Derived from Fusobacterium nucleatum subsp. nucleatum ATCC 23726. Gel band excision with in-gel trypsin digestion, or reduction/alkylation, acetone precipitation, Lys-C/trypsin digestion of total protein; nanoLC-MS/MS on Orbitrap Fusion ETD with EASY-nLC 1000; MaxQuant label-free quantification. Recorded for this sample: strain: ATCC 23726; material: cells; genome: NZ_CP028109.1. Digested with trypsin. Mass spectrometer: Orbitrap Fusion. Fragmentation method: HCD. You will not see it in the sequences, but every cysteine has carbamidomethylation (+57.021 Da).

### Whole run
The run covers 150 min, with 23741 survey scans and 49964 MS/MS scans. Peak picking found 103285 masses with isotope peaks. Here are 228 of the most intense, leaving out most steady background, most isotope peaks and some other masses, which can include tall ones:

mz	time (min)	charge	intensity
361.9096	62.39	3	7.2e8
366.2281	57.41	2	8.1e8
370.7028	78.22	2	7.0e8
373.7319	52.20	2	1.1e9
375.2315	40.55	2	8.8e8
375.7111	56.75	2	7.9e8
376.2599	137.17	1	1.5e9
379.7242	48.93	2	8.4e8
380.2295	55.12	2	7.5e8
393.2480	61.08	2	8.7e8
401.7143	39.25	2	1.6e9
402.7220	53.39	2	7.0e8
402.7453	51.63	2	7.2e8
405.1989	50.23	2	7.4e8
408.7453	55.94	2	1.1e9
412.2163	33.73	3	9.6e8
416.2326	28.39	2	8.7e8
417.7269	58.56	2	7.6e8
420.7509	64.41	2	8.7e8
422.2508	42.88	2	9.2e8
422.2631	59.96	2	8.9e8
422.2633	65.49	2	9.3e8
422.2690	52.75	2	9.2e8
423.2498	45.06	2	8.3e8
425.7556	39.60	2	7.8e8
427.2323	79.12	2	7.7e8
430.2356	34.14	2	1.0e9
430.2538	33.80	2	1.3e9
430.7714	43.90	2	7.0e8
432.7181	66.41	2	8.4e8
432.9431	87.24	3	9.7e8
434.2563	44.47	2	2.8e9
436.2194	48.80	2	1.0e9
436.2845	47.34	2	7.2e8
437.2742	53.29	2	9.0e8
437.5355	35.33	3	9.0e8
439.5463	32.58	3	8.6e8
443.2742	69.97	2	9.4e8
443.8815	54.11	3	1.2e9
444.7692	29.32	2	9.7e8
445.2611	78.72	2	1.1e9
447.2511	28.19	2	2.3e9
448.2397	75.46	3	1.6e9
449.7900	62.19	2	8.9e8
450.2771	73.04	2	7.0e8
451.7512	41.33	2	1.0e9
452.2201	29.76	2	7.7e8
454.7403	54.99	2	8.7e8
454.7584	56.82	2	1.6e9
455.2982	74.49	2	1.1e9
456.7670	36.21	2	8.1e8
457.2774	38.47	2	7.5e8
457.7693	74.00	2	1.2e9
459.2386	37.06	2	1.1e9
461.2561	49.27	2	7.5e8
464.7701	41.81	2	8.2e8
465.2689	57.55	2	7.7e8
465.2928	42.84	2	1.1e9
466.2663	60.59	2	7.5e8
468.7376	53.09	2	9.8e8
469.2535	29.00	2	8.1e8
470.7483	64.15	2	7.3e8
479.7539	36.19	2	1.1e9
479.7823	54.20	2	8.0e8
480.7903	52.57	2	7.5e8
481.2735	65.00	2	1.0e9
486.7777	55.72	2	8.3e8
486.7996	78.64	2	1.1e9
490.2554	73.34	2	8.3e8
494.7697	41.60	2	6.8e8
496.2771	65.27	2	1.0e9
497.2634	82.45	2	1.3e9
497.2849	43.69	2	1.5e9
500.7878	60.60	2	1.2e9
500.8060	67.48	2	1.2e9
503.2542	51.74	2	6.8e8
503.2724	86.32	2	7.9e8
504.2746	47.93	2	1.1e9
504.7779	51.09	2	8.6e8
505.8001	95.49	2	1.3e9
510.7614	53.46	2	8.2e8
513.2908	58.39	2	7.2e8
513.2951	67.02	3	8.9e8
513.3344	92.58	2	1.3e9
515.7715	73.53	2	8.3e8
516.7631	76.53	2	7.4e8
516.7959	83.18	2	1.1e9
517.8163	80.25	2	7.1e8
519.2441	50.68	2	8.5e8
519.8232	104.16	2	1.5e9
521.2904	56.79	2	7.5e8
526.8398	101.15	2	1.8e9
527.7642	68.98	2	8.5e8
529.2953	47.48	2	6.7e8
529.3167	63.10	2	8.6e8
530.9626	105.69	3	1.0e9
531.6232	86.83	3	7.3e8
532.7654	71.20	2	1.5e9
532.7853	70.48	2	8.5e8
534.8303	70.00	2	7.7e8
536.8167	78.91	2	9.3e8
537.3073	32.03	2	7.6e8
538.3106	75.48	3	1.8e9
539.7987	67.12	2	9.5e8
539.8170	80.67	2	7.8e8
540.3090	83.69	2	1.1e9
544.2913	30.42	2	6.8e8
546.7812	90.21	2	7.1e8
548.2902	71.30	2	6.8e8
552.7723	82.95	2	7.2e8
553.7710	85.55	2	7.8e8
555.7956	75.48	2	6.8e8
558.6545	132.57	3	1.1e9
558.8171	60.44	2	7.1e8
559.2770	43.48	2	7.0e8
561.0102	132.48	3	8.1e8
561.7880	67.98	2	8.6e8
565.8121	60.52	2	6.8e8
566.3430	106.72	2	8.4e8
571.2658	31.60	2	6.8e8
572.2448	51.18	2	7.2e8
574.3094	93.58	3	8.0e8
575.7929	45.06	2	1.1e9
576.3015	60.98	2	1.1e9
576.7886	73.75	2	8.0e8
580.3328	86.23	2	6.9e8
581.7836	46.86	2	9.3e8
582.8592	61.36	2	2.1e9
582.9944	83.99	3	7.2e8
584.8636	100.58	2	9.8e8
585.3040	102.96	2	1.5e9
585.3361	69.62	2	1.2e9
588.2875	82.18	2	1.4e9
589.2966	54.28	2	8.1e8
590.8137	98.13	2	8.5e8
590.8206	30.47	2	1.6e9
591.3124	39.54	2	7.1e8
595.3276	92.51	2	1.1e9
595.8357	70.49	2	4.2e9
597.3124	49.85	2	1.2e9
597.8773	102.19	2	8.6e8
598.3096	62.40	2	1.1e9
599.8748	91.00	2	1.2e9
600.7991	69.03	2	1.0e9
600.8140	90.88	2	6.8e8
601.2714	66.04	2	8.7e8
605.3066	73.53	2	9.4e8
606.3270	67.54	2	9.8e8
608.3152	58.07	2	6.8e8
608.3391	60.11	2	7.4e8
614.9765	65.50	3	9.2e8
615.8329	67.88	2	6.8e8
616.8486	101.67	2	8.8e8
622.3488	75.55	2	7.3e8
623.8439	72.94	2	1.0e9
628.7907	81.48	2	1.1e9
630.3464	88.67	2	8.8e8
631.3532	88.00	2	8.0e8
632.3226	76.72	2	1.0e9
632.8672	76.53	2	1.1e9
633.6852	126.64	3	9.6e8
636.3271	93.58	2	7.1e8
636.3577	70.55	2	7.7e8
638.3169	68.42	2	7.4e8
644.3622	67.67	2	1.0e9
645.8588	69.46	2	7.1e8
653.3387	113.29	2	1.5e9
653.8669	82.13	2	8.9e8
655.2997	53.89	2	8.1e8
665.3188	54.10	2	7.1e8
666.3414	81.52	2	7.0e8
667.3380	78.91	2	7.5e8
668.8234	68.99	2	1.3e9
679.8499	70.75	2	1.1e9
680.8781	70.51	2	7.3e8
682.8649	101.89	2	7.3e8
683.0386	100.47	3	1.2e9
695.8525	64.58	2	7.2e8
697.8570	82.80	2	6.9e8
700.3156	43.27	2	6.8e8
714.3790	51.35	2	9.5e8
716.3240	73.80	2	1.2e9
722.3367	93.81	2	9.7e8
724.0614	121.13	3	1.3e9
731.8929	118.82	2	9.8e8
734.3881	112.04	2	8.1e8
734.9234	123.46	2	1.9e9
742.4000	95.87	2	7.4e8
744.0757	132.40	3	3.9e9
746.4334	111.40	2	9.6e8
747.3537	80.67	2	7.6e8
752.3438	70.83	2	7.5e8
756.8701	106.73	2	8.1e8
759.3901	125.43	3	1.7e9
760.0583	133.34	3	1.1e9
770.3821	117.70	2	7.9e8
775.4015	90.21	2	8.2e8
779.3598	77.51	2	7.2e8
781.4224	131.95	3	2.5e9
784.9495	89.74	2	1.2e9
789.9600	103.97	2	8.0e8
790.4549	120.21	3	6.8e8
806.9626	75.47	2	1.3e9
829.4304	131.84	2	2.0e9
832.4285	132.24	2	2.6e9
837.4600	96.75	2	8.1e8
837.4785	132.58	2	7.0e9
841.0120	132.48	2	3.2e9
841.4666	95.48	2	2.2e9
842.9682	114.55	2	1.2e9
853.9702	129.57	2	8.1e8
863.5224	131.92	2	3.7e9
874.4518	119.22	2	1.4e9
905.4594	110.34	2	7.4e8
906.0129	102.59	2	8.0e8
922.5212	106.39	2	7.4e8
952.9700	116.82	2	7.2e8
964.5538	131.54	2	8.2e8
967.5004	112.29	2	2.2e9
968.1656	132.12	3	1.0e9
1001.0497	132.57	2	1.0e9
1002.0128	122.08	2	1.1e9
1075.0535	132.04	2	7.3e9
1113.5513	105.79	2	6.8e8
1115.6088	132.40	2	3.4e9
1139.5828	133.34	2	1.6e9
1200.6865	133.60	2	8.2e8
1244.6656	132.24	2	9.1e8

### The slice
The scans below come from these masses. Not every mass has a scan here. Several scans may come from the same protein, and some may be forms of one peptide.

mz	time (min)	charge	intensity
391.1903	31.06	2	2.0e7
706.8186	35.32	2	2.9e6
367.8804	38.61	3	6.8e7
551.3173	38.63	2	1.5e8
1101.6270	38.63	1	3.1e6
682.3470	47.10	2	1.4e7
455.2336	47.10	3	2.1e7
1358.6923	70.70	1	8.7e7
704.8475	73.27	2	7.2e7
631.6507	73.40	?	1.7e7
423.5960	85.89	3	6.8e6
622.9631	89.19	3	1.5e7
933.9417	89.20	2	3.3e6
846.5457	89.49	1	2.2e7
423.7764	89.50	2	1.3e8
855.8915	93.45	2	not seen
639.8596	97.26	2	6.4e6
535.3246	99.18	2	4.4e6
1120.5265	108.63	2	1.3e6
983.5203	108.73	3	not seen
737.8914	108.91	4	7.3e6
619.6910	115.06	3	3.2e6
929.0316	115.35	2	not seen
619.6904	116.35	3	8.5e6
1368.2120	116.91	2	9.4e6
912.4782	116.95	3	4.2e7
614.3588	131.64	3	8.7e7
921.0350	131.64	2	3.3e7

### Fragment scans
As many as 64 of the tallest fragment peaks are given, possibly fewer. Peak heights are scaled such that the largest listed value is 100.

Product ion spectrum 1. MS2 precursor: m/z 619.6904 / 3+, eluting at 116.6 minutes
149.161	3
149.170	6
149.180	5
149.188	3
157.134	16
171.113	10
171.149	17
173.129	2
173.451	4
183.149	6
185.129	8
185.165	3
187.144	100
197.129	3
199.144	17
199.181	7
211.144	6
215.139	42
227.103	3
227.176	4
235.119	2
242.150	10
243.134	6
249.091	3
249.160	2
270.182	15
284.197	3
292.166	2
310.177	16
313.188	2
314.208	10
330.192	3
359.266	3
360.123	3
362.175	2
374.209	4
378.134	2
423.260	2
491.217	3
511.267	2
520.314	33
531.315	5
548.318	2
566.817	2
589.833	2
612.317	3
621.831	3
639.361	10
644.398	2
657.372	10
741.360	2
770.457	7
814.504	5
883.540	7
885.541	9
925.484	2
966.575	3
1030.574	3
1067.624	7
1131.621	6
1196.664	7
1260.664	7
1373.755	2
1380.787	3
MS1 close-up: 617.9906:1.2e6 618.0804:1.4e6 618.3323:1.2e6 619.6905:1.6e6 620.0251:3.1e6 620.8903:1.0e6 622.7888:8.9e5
Top hit: TIVVAIETM[Oxidation]ILHPIYK, confident, 99%
From: Small ribosomal subunit protein uS17 (rpsQ, Q8RIG4)
Peak identities:
a2 187.14
b2 215.14
y4 520.31
internal VV 199.14
internal VV-CO 171.15
internal AI-CO 157.13
y2 310.18
internal VVA 270.18
b3 314.21
y5 657.37
internal VA 171.11
internal AI 185.13
y9-CH4SO 1067.62
y6 770.46
y10-CH4SO 1196.66
internal IL-CO 199.18
y7 883.54
y10 1260.66
internal IE 243.13
y9 1131.62
internal PI 211.14
internal PI-CO 183.15
internal M[Oxidation]IL 374.21
internal IL 227.18
b2-H2O 197.13
internal ETM[Oxidation]-H2O 360.12
y8-CH4SO 966.58
y8 1030.57
internal IETM[Oxidation] 491.22
y10-H2O++ 621.83
internal VAI 284.20
internal TM[Oxidation] 249.09
y12-CH4SO 1380.79
internal HP 235.12
y2-H2O 292.17
y3 423.26
y11 1373.76
internal M[Oxidation]ILH 511.27
internal ETM[Oxidation] 378.13
internal TM[Oxidation]I 362.18

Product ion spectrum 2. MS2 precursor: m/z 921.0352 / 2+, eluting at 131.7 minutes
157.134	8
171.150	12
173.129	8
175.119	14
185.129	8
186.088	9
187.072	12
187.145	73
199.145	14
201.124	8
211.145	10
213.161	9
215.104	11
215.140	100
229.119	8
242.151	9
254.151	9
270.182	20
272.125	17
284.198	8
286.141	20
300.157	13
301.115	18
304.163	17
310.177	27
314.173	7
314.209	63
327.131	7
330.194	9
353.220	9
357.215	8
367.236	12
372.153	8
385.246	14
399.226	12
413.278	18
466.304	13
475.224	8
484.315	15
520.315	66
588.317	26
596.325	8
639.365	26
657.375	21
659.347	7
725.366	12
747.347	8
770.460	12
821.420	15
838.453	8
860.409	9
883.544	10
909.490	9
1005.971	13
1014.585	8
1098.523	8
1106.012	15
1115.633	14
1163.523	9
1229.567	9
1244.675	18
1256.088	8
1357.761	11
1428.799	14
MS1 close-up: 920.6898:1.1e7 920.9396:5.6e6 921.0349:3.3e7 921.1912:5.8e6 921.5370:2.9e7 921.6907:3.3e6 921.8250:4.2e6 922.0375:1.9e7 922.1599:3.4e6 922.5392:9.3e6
Compared with scan 1, the neutral mass is about 15.99 Da lighter. Shared peaks include that scan's b2, b3, y2, y4, y5, y6 and y7. Shifted by that mass: scan 1's y8 to 1014.59, y9 to 1115.63, y10 to 1244.68, y11 to 1357.76.
Top hit: TIVVAIETMILHPIYK, confident, 99%
From: Small ribosomal subunit protein uS17 (rpsQ, Q8RIG4)
Peak identities:
b2 215.14
a2 187.15
y4 520.32
b3 314.21
y2 310.18
y5 657.38
internal VVA 270.18
y10 1244.68
b4 413.28
b5 484.32
internal VV 199.15
y12 1428.80
y9 1115.63
b5-H2O 466.30
y6 770.46
internal VV-CO 171.15
y11 1357.76
internal PI 211.15
y7 883.54
internal IV 213.16
internal IETM 475.22
y8 1014.59
internal AI 185.13
internal AI-CO 157.13
internal VAI 284.20
internal AIE 314.17

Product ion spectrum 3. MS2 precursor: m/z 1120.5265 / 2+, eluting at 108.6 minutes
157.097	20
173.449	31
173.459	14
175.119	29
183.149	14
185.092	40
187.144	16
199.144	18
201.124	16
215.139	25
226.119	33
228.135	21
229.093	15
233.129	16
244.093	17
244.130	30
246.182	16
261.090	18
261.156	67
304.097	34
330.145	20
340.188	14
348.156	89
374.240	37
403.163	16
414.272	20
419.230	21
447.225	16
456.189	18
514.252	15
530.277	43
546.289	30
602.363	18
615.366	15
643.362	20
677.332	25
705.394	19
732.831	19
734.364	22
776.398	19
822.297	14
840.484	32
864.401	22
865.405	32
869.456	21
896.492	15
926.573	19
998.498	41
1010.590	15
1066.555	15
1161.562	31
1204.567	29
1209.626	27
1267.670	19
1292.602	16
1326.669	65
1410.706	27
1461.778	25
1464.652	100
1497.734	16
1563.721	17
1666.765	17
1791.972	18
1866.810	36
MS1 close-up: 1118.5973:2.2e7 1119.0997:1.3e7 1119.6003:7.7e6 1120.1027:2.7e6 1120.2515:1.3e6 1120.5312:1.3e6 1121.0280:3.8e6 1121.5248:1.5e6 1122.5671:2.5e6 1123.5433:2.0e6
Top hit: MEIRIPEEYMGDVMGDLNK, confident, 99%
From: Elongation factor G (fusA, D5REM4)
Peak identities:
b12 1464.65
y2 261.16
b4 530.28
b8 998.50
y3 374.24
b16 1866.81
internal MGD 304.10
b9 1161.56
y2-NH3 244.13
y5 546.29
y6 677.33
b7 869.46
b5 643.36
b12++ 732.83
y7 776.40
b2 261.09
b13 1563.72
internal MGDV 403.16
b10 1292.60
a5 615.37
internal IPE 340.19

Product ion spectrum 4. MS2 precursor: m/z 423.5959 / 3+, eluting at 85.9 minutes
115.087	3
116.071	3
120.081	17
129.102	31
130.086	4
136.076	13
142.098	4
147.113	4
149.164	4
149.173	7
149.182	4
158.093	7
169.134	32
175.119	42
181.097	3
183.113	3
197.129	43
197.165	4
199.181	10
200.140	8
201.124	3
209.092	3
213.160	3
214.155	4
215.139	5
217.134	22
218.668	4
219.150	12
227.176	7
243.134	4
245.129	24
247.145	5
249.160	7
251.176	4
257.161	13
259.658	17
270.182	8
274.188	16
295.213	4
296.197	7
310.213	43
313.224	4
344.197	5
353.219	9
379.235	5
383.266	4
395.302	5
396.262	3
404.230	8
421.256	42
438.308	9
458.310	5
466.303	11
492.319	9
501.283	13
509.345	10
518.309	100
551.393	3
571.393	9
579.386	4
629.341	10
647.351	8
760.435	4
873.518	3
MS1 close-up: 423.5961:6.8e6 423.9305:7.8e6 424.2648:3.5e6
Top hit: AKPVLLEPFVR, probable, 95%
From: Elongation factor G (fusA, D5REM4)
Peak identities:
y4 518.31
internal PVL 310.21
internal PV 197.13
y3 421.26
y1 175.12
internal PV-CO 169.13
internal PF 245.13
internal PF-CO 217.13
F immonium 120.08
y4++ 259.66
y2 274.19
y4-NH3 501.28
y2-NH3 257.16
internal FV-CO 219.15
internal LL-CO 199.18
y5-H2O 629.34
b5 509.35
b5-NH3 492.32
internal KPVL 438.31
y3-NH3 404.23
b2 200.14
y5 647.35
y1-NH3 158.09
internal LL 227.18
b4-NH3 379.24
internal FV 247.15
internal LE-CO 215.14
internal PFV 344.20
y6 760.44
internal LE 243.13
b2-NH3 183.11
b4 396.26
internal VL 213.16
y7 873.52

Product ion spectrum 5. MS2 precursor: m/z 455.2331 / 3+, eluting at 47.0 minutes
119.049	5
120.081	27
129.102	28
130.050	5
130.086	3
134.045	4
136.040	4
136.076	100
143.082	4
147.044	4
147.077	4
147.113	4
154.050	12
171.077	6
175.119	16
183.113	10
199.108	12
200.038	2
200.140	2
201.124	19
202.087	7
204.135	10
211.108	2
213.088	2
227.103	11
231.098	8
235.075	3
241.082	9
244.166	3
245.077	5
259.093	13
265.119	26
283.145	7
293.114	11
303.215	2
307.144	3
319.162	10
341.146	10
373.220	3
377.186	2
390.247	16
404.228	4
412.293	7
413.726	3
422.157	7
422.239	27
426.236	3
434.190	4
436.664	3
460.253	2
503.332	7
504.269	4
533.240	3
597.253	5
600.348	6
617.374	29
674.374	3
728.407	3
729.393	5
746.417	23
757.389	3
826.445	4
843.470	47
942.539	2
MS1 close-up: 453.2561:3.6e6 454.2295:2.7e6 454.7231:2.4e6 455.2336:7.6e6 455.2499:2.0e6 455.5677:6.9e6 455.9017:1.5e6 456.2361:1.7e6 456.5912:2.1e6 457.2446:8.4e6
Top hit: YEEVPENISKR, confident, 99%
From: Elongation factor G (fusA, D5REM4)
Peak identities:
Y immonium 136.08
y7 843.47
y5 617.37
y7++ 422.24
a2 265.12
y6 746.42
internal IS 201.12
y3 390.25
y1 175.12
internal EE 259.09
internal PE-CO 199.11
internal PE 227.10
b2 293.11
internal PEN 341.15
internal IS-H2O 183.11
internal EE-H2O 241.08
internal EE-CO 231.10
y4 503.33
b3 422.16
y5-NH3 600.35
y6-NH3 729.39
y7-NH3 826.45
y3-NH3 373.22
y7-NH3++ 413.73
y6-H2O 728.41
y2 303.22
y8 942.54

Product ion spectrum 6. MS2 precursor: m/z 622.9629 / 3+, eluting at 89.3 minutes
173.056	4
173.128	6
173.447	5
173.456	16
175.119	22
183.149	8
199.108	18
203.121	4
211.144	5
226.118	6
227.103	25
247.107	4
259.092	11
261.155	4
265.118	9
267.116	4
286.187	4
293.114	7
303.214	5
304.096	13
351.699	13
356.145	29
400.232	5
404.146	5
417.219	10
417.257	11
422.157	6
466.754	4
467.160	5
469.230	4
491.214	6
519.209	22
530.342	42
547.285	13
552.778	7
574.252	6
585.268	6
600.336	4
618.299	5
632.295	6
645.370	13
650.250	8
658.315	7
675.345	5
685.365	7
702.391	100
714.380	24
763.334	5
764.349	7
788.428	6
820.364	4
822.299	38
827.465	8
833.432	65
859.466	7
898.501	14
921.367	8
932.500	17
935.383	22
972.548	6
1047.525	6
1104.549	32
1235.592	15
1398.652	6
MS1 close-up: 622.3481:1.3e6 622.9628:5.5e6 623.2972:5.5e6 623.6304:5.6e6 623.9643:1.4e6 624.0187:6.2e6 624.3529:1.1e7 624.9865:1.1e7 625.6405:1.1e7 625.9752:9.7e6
Top hit: IPEEYMGDVMGDLNKR, confident, 99%
From: Elongation factor G (fusA, D5REM4)
Peak identities:
y6 702.39
y7 833.43
y4 530.34
y10 1104.55
internal PEE 356.15
internal PE 227.10
y1 175.12
internal PEEY 519.21
b8 935.38
internal PE-CO 199.11
y8 932.50
y11 1235.59
internal MGD 304.10
y5 645.37
y6++ 351.70
y3 417.26
internal EE 259.09
y7++ 417.22
internal EY-CO 265.12
internal PEEYM 650.25
a2 183.15
y10++ 552.78
y13++ 764.35
y6-NH3 685.37
internal EY 293.11
internal EEY 422.16
y15+++ 585.27
y12 1398.65
y9 1047.53
b5 632.30
y2 303.21
y3-NH3 400.23
b2 211.14
b6 763.33
y11++ 618.30
internal EEY-H2O 404.15
internal YMGD 467.16
b7 820.36
y8++ 466.75
y2-NH3 286.19
internal GD 173.06
b4 469.23

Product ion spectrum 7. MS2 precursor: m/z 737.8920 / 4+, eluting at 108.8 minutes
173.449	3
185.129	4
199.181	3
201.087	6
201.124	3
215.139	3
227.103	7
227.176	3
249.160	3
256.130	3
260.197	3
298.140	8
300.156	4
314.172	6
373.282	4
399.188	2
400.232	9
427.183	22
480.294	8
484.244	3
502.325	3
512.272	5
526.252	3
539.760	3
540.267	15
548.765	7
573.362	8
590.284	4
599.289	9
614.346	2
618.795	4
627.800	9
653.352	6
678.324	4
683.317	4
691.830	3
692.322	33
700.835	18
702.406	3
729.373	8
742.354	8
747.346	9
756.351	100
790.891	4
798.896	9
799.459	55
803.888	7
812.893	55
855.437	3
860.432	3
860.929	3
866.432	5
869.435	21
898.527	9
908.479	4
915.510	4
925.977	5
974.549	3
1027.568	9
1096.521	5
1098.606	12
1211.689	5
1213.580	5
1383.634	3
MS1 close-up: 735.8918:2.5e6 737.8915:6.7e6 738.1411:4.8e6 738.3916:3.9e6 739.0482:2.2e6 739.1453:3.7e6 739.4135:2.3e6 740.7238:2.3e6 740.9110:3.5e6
Top hit: GRVLGMDHTETGEQLLLAEVPEAEILK, confident, 99%
From: Elongation factor G (fusA, D5REM4)
Peak identities:
b14++ 756.35
b15++ 812.89
y7 799.46
b13++ 692.32
internal PEAE 427.18
b16++ 869.44
internal PEAEI 540.27
y10 1098.61
y9 1027.57
b11++ 599.29
y7++ 400.23
b14-H2O++ 747.35
b12++ 627.80
y8 898.53
internal PEA 298.14
y5 573.36
b7 729.37
internal PE 227.10
b15-H2O++ 803.89
b10++ 548.77
internal AE 201.09
internal LAE 314.17
internal PEAEIL 653.35
y11 1211.69
b8 866.43
b10 1096.52
b17++ 925.98
b11-H2O++ 590.28
b13-H2O++ 683.32
internal LA 185.13
y3 373.28
b12-H2O++ 618.80
internal AEV 300.16
b16-NH3++ 860.93
b13 1383.63
internal LL 227.18
b10-H2O++ 539.76
y4 502.33
y2 260.20
y6 702.41
internal LL-CO 199.18
b16-H2O++ 860.43
b9++ 484.24
b6 614.35

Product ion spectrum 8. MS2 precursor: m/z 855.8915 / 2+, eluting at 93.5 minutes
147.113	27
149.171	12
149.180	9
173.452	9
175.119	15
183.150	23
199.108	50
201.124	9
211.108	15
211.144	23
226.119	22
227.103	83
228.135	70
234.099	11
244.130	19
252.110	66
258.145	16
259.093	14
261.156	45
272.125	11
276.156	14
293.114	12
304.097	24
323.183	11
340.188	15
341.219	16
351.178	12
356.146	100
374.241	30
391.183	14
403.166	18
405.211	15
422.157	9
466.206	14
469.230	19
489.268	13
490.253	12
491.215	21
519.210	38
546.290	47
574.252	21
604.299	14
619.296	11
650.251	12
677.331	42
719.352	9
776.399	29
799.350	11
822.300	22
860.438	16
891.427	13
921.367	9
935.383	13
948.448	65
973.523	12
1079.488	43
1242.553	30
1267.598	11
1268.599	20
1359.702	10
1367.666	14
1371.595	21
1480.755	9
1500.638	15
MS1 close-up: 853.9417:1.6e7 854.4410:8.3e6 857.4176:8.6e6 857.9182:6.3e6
Against scan 6, this peptide measures about 156.10 Da lighter. Shared peaks include scan 6's b2, b4 and b8. Moved by the same mass: scan 6's y2 to 147.11 (y1 here), y3 to 261.16 (y2 here), y4 to 374.24 (y3 here), y5 to 489.27 (y4 here), y6 to 546.29 (y5 here).
Top hit: IPEEYMGDVMGDLNK, confident, 99%
From: Elongation factor G (fusA, D5REM4)
Peak identities:
internal PEE 356.15
y9 948.45
y5 546.29
y2 261.16
y10 1079.49
y6 677.33
internal PEEY 519.21
y11 1242.55
y3 374.24
y7 776.40
y1 147.11
internal MGD 304.10
b2 211.14
a2 183.15
y12 1371.60
b4 469.23
y2-NH3 244.13
internal MGDV 403.17
b3 340.19
y13 1500.64
y4 489.27
b8 935.38
y8 891.43
internal PEEYM 650.25
internal GDV 272.13
y14++ 799.35
internal EEY 422.16

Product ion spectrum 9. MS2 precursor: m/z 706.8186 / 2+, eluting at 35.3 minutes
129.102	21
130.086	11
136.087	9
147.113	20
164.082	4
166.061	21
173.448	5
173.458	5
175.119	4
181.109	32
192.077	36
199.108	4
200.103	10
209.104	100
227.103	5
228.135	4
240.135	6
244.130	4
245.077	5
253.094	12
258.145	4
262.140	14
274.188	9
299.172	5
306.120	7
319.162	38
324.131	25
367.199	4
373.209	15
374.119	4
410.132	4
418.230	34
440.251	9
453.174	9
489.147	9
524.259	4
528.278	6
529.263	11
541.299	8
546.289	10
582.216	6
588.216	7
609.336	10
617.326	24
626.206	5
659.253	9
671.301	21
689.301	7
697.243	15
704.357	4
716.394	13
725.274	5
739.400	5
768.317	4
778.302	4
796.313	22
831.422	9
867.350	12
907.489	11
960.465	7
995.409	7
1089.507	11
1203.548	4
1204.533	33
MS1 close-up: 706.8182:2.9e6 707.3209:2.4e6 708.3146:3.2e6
Top hit: AHDEEN[Deamidated]VAQVGDK, confident, 99%
From: Small ribosomal subunit protein uS17 (rpsQ, Q8RIG4)
Peak identities:
b2 209.10
y3 319.16
y4 418.23
y11 1204.53
a2 181.11
b3 324.13
y6 617.33
b7 796.31
y12++ 671.30
y1-H2O 129.10
y1 147.11
b6 697.24
y2 262.14
y7 716.39
b8 867.35
internal HD 253.09
y10 1089.51
y1-NH3 130.09
y5-NH3 529.26
y5 546.29
internal AQ 200.10
b4 453.17
y8 831.42
internal DEEN[Deamidated] 489.15
b9 995.41
y9 960.47
b3-H2O 306.12
b5 582.22
y5-H2O 528.28
internal DE 245.08
internal VAQ 299.17
internal QV 228.14
a7 768.32
b7-H2O 778.30
internal DEE 374.12
y2-H2O 244.13

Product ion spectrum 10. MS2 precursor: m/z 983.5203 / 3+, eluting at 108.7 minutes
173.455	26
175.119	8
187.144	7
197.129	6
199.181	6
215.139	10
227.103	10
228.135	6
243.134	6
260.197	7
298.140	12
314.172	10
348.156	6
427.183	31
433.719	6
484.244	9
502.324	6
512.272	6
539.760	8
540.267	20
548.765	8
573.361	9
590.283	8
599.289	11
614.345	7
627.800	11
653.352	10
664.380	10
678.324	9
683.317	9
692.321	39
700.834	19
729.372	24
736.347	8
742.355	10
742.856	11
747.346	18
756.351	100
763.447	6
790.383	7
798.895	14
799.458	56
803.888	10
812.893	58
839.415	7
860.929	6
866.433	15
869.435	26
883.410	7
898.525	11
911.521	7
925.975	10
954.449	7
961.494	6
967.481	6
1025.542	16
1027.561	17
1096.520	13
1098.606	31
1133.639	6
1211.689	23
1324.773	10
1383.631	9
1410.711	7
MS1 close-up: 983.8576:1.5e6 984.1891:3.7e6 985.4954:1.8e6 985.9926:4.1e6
Same neutral mass as scan 7, at another charge and at about the same time. Recurring here: scan 7's y2, y4, y5, y7, y8, y9, y10 and y11.
Top hit: GRVLGMDHTETGEQLLLAEVPEAEILK, confident, 99%
From: Elongation factor G (fusA, D5REM4)
Peak identities:
b14++ 756.35
b15++ 812.89
y7 799.46
b13++ 692.32
internal PEAE 427.18
y10 1098.61
b16++ 869.44
b7 729.37
y11 1211.69
internal PEAEI 540.27
b14-H2O++ 747.35
y9 1027.56
b8 866.43
b10 1096.52
internal PEA 298.14
y8 898.53
b11++ 599.29
b12++ 627.80
b15-H2O++ 803.89
y12 1324.77
internal EI-CO 215.14
b17++ 925.98
internal PEAEIL 653.35
internal LAE 314.17
internal PE 227.10
b9++ 484.24
b13-H2O++ 683.32
b13 1383.63
y5 573.36
b10-H2O++ 539.76
b10++ 548.77
b11-H2O++ 590.28
y3++ 187.14
b6 614.35
y2 260.20
y4 502.32
internal EI 243.13
internal VP 197.13
b9 967.48
b18++ 961.49
b8++ 433.72

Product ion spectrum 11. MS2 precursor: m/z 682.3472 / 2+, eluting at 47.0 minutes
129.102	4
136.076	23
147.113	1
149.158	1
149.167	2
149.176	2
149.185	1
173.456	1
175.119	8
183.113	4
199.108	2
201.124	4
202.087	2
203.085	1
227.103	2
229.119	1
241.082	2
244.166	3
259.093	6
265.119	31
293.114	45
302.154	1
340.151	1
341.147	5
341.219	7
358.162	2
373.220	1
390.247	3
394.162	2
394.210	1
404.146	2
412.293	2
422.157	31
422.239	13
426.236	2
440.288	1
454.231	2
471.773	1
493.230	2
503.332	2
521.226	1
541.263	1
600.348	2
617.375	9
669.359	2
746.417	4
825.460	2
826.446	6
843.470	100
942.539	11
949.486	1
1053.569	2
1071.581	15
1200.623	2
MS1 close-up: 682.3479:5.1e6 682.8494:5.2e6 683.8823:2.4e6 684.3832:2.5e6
Same neutral mass as scan 5, in a different charge state and at about the same time. Shared peaks include that scan's y1, y3, y4, y5, y6, y7, y7++ and y8.
Top hit: YEEVPENISKR, confident, 99%
From: Elongation factor G (fusA, D5REM4)
Peak identities:
y7 843.47
b2 293.11
a2 265.12
b3 422.16
Y immonium 136.08
y9 1071.58
y7++ 422.24
y8 942.54
y5 617.38
y1 175.12
y7-NH3 826.45
internal EE 259.09
internal PEN 341.15
y6 746.42
internal IS 201.12
internal IS-H2O 183.11
y3 390.25
a4 493.23
y10 1200.62
internal PE 227.10
y7-H2O 825.46
internal EEV 358.16
y5-NH3 600.35
y4 503.33
internal PENISK 669.36
internal PENI 454.23
y9-H2O 1053.57
b3-H2O 404.15
internal EE-H2O 241.08
a3 394.16
internal PE-CO 199.11
y8++ 471.77
b4 521.23
internal EEV-H2O 340.15
y3-NH3 373.22
internal EV 229.12
internal PENIS 541.26

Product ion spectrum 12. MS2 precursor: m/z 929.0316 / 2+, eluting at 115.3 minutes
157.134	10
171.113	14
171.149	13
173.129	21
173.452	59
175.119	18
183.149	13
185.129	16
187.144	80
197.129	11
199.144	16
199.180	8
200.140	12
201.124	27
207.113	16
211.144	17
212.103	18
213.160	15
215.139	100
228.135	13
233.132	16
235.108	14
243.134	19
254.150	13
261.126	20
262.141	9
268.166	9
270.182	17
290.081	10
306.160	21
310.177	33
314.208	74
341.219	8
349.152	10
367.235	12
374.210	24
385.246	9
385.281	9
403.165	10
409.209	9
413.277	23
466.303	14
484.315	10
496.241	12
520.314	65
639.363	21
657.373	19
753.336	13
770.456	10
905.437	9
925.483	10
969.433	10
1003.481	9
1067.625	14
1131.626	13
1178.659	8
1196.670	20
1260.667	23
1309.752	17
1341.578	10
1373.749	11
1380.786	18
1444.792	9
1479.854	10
The same neutral mass as scan 1, at another charge. The peaks in common include scan 1's b3, y2, y4, y5, y6, y9, y10 and y11.
Top hit: TIVVAIETM[Oxidation]ILHPIYK, confident, 99%
From: Small ribosomal subunit protein uS17 (rpsQ, Q8RIG4)
Peak identities:
b2 215.14
a2 187.14
b3 314.21
y4 520.31
y2 310.18
internal M[Oxidation]IL 374.21
y10 1260.67
b4 413.28
y10-CH4SO 1196.67
internal M[Oxidation]I 261.13
y5 657.37
internal IE 243.13
y12-CH4SO 1380.79
internal PI 211.14
internal VVA 270.18
y11-CH4SO 1309.75
internal VV 199.14
internal M[Oxidation]I-CO 233.13
internal AI 185.13
internal IV 213.16
b5-H2O 466.30
internal VA 171.11
y9-CH4SO 1067.63
internal VV-CO 171.15
y9 1131.63
internal PI-CO 183.15
b2-H2O 197.13
y11 1373.75
b5 484.32
internal AI-CO 157.13
y6 770.46
y13-CH4SO 1479.85
a4 385.28
y12 1444.79

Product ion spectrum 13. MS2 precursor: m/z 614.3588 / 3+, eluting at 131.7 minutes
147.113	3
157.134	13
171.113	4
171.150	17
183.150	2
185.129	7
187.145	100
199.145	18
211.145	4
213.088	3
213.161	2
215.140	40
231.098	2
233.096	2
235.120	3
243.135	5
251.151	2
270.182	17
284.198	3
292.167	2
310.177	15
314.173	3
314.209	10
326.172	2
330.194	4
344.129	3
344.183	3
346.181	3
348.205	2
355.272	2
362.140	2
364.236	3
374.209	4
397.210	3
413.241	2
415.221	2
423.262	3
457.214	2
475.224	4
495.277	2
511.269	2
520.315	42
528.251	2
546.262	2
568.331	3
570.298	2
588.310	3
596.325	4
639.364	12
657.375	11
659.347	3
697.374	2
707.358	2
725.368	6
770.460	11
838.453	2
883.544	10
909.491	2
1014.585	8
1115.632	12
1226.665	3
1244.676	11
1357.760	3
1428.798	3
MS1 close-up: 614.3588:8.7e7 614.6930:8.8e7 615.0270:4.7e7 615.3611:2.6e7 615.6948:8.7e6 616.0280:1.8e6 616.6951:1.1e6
The same neutral mass as scan 2, at another charge and at about the same time. The peaks in common include that scan's y5, y6, y7, y8, y9, y10, y11 and y12.
Top hit: TIVVAIETMILHPIYK, confident, 99%
From: Small ribosomal subunit protein uS17 (rpsQ, Q8RIG4)
Peak identities:
a2 187.15
y4 520.32
b2 215.14
internal VV 199.15
internal VV-CO 171.15
internal VVA 270.18
y2 310.18
internal AI-CO 157.13
y9 1115.63
y5 657.38
y10 1244.68
y6 770.46
y7 883.54
b3 314.21
y8 1014.59
internal AI 185.13
internal IE 243.14
internal VA 171.11
internal IETM 475.22
internal PI 211.15
internal PIY 374.21
internal HP 235.12
y1 147.11
y3 423.26
internal AIE 314.17
y12 1428.80
internal IET 344.18
y10-H2O 1226.67
internal ILH 364.24
internal ET-H2O 213.09
internal ETM-H2O 344.13
y11 1357.76
internal TMI 346.18
internal VAI 284.20
internal LH 251.15
internal LHP 348.21
internal ETM 362.14
internal TM 233.10
internal PI-CO 183.15
internal AIET 415.22
internal HPIY 511.27
internal MILH 495.28
y2-H2O 292.17
internal IET-H2O 326.17
internal VAIE 413.24
internal ET 231.10
internal IV 213.16

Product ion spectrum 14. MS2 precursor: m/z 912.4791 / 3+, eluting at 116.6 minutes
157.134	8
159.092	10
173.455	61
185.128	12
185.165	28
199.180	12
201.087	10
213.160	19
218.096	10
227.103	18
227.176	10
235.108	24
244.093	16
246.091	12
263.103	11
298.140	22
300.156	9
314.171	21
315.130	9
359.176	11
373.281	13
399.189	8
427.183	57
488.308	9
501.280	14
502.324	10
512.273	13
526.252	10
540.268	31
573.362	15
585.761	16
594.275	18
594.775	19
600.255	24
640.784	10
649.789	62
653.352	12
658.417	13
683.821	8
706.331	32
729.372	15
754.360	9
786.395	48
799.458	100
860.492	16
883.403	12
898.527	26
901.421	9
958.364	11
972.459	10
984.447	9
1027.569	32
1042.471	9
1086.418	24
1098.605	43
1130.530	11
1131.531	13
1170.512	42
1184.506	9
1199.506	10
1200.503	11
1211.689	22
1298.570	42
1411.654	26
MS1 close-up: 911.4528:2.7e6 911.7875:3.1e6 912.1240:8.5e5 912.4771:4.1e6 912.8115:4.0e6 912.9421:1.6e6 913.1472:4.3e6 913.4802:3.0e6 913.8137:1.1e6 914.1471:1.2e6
Against scan 7, the neutral mass is about 213.12 Da lighter. Recurring here: scan 7's y3, y4, y5, y7, y8, y9, y10 and y11. Shifted by that mass, divided by the ion's charge: scan 7's b10 to 883.40 (b8 here), b13 to 1170.51 (b11 here), b13++ to 585.76 (b11++ here), b14++ to 649.79 (b12++ here), b15++ to 706.33 (b13++ here).
Top hit: VLGMDHTETGEQLLLAEVPEAEILK, confident, 99%
From: Elongation factor G (fusA, D5REM4)
Peak identities:
y7 799.46
b12++ 649.79
internal PEAE 427.18
y10 1098.61
b11 1170.51
b12 1298.57
b13++ 706.33
y9 1027.57
internal PEAEI 540.27
a2 185.17
b13 1411.65
y8 898.53
internal PEA 298.14
y11 1211.69
internal LAE 314.17
b2 213.16
internal PE 227.10
b11++ 585.76
y5 573.36
y3 373.28
b8 883.40
internal LL-CO 199.18
internal LA 185.13
internal PEAEIL 653.35
internal AE 201.09
internal LL 227.18
b12-H2O++ 640.78
y4 502.32
internal AEV 300.16
b9 984.45
b7 754.36
internal GEQ 315.13
internal LA-CO 157.13

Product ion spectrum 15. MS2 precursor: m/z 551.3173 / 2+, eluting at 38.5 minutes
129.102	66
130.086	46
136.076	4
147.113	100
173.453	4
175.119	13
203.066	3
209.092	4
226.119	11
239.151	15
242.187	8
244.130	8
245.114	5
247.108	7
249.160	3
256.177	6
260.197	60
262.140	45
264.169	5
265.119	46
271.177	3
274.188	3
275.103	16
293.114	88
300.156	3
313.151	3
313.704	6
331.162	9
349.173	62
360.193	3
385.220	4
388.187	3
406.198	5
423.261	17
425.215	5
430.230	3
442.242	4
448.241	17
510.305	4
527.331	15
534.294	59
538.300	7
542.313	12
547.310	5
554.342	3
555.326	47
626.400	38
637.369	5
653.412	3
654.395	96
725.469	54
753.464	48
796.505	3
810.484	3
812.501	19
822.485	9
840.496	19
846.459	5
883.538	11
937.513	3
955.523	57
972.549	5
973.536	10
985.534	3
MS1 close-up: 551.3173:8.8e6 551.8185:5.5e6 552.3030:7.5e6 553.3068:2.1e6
Top hit: VREGIVVSDK, confident, 99%
From: Small ribosomal subunit protein uS17 (rpsQ, Q8RIG4)
Peak identities:
y1 147.11
b6 654.40
y1-H2O 129.10
y3 349.17
b9 955.52
a7 725.47
b7 753.46
b5 555.33
y1-NH3 130.09
y2 262.14
a6 626.40
b8 840.50
a8 812.50
y4 448.24
a5 527.33
b2-NH3 239.15
precursor-H2O++ 542.31
b8-H2O 822.49
y3-H2O 331.16
y2-H2O 244.13
b5-NH3 538.30
b2 256.18
b6-NH3 637.37
b4-NH3 425.22
y5 547.31
y8 846.46
y2-NH3 245.11
b4 442.24
b3 385.22
b9-H2O 937.51
y9-NH3 985.53
internal SD 203.07
y4-H2O 430.23
internal EGI 300.16

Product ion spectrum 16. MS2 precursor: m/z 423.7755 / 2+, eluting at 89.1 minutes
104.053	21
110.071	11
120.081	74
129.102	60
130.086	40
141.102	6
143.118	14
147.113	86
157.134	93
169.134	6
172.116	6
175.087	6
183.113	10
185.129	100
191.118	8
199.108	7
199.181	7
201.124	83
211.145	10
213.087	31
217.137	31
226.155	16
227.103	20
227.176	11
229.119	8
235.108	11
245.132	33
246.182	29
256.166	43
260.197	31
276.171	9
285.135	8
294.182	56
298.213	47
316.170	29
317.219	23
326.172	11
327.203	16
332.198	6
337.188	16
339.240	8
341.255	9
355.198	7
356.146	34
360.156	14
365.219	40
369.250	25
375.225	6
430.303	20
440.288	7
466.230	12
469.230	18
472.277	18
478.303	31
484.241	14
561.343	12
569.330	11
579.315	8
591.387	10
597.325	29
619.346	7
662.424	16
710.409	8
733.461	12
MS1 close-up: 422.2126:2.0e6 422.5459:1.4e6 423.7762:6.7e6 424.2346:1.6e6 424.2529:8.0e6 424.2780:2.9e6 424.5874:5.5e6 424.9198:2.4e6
Top hit: LAAILAFK, confident, 99%
From: Elongation factor G (fusA, D5REM4)
Peak identities:
b2 185.13
a2 157.13
y1 147.11
F immonium 120.08
y1-H2O 129.10
y2 294.18
internal AIL 298.21
b3 256.17
y3 365.22
y1-NH3 130.09
y4 478.30
b4 369.25
y6 662.42
y7 733.46
internal IL 227.18
y5 591.39
y2-H2O 276.17
a4 341.26
internal IL-CO 199.18
internal LAF 332.20
Probable second peptide in the scan: KPEELLMLAVK, 3+, precursor 424.25. Ions: b2 226.16, y2 246.18, y3 317.22, b3 355.20, y4 430.30, b4 484.24, y5 561.34, b5 597.33, b6 710.41

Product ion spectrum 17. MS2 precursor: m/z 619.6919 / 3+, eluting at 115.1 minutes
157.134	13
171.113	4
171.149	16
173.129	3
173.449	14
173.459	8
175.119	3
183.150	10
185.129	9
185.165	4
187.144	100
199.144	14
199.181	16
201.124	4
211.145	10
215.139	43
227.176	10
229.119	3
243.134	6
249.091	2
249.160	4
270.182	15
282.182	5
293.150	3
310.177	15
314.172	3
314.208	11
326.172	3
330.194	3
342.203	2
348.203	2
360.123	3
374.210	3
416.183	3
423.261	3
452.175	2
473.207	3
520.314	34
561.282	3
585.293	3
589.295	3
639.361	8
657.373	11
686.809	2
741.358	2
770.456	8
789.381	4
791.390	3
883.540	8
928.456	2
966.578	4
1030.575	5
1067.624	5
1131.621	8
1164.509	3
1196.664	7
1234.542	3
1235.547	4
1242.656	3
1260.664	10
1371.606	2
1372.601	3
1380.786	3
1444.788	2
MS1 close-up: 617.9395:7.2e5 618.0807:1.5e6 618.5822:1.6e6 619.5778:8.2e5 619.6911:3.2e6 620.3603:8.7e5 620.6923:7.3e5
Same precursor as scan 1, but 2 min earlier. The peaks in common include that scan's y3, y4, y5, y6, y7, y8, y9 and y10.
Top hit: TIVVAIETM[Oxidation]ILHPIYK, confident, 99%
From: Small ribosomal subunit protein uS17 (rpsQ, Q8RIG4)
Peak identities:
a2 187.14
b2 215.14
y4 520.31
internal IL-CO 199.18
internal VV-CO 171.15
y2 310.18
internal VVA 270.18
internal VV 199.14
internal AI-CO 157.13
y5 657.37
b3 314.21
internal PI-CO 183.15
internal PI 211.15
internal IL 227.18
y10 1260.66
internal AI 185.13
y6 770.46
y9 1131.62
y7 883.54
y10-CH4SO 1196.66
internal IE 243.13
y9-CH4SO 1067.62
y8 1030.58
internal VA 171.11
y8-CH4SO 966.58
y3 423.26
internal M[Oxidation]IL 374.21
internal AIE 314.17
y2-NH3 293.15
y12-CH4SO 1380.79
y10-H2O 1242.66
y12 1444.79
internal LHP 348.20
internal TM[Oxidation] 249.09

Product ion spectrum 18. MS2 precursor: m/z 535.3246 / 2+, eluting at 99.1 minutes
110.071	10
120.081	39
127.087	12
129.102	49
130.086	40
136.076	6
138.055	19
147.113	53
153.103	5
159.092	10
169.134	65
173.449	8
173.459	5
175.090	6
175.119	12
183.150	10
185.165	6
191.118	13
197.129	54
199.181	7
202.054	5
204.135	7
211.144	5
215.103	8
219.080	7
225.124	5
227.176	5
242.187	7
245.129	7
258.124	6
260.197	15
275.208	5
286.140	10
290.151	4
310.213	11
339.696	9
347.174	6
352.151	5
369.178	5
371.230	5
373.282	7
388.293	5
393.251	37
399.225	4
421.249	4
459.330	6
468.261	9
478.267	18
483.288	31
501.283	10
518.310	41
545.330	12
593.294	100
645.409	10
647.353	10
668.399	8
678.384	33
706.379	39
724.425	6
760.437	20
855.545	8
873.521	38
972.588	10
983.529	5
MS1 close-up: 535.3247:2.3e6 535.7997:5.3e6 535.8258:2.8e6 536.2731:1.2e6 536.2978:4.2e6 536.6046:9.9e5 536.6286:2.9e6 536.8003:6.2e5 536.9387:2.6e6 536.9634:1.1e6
Compared with scan 4, this peptide measures about 199.13 Da lighter. Recurring here: scan 4's y1, y4, y5, y6 and y7. Moved by the same mass: scan 4's b4 to 197.13 (b2 here), b5 to 310.21 (b3 here).
Top hit: PVLLEPFVR, confident, 99%
From: Elongation factor G (fusA, D5REM4)
Peak identities:
a2 169.13
b2 197.13
y4 518.31
F immonium 120.08
y7 873.52
y6 760.44
y1 175.12
b3 310.21
y4-NH3 501.28
y5 647.35
y8 972.59

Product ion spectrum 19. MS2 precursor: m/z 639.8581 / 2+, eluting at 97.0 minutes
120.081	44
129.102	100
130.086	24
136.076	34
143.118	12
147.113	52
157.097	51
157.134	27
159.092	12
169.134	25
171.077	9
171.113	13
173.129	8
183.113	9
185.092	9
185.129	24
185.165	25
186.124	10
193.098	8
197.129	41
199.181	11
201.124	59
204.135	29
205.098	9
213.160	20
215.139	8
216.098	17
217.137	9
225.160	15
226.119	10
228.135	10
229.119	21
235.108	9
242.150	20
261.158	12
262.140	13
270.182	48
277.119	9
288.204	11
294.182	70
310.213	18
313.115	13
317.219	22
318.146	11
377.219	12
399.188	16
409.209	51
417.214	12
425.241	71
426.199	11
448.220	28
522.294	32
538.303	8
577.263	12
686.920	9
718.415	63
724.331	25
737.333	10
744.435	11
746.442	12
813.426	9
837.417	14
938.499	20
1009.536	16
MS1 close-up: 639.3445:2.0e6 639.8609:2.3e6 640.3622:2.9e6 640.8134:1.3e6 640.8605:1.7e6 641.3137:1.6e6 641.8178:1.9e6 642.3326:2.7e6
Top hit: GVLAGYPVIN[Deamidated]FK, confident, 99%
From: Elongation factor G (fusA, D5REM4)
Peak identities:
a2 129.10
internal PVIN[Deamidated] 425.24
y2 294.18
y6 718.42
internal IN[Deamidated]-CO 201.12
y1 147.11
b2 157.10
y3 409.21
b3 270.18
F immonium 120.08
internal PV 197.13
Y immonium 136.08
y4 522.29
internal LA-CO 157.13
internal PV-CO 169.13
internal VL-CO 185.17
internal LA 185.13
y1-NH3 130.09
internal IN[Deamidated] 229.12
y8 938.50
internal VL 213.16
internal LAG 242.15
internal PVI 310.21
y9 1009.54
internal GYPV 417.21
internal GYP 318.15

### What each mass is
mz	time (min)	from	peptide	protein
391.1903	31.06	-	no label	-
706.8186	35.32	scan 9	AHDEEN[Deamidated]VAQVGDK	rpsQ
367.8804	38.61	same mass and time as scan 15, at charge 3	VREGIVVSDK	rpsQ
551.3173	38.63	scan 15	VREGIVVSDK	rpsQ
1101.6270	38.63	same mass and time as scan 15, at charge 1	VREGIVVSDK	rpsQ
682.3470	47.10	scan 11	YEEVPENISKR	fusA
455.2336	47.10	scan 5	YEEVPENISKR	fusA
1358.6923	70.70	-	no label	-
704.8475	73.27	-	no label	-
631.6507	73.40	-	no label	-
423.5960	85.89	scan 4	AKPVLLEPFVR	fusA
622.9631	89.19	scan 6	IPEEYMGDVMGDLNKR	fusA
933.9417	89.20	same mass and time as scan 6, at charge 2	IPEEYMGDVMGDLNKR	fusA
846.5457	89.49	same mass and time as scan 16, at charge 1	LAAILAFK	fusA
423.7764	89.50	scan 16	LAAILAFK	fusA
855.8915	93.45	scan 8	IPEEYMGDVMGDLNK	fusA
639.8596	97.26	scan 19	GVLAGYPVIN[Deamidated]FK	fusA
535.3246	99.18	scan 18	PVLLEPFVR	fusA
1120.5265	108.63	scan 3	MEIRIPEEYMGDVMGDLNK	fusA
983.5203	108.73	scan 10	GRVLGMDHTETGEQLLLAEVPEAEILK	fusA
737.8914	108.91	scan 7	GRVLGMDHTETGEQLLLAEVPEAEILK	fusA
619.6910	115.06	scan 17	TIVVAIETM[Oxidation]ILHPIYK	rpsQ
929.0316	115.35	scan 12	TIVVAIETM[Oxidation]ILHPIYK	rpsQ
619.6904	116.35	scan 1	TIVVAIETM[Oxidation]ILHPIYK	rpsQ
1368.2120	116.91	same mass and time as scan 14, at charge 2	VLGMDHTETGEQLLLAEVPEAEILK	fusA
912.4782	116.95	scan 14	VLGMDHTETGEQLLLAEVPEAEILK	fusA
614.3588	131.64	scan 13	TIVVAIETMILHPIYK	rpsQ
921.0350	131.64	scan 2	TIVVAIETMILHPIYK	rpsQ

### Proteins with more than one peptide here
- Scans 1, 2, 9, 12, 13, 15 and 17: 3 peptides of Small ribosomal subunit protein uS17 (rpsQ, Q8RIG4). These scans cover residues 7-16, 20-35 and 46-58 of its 83 residues.
- Scans 3, 4, 5, 6, 7, 8, 10, 11, 14, 16, 18 and 19: 10 peptides of Elongation factor G (fusA, D5REM4). These scans cover residues 547-558, 578-585, 591-621, 623-649 and 671-681 of its 690 residues.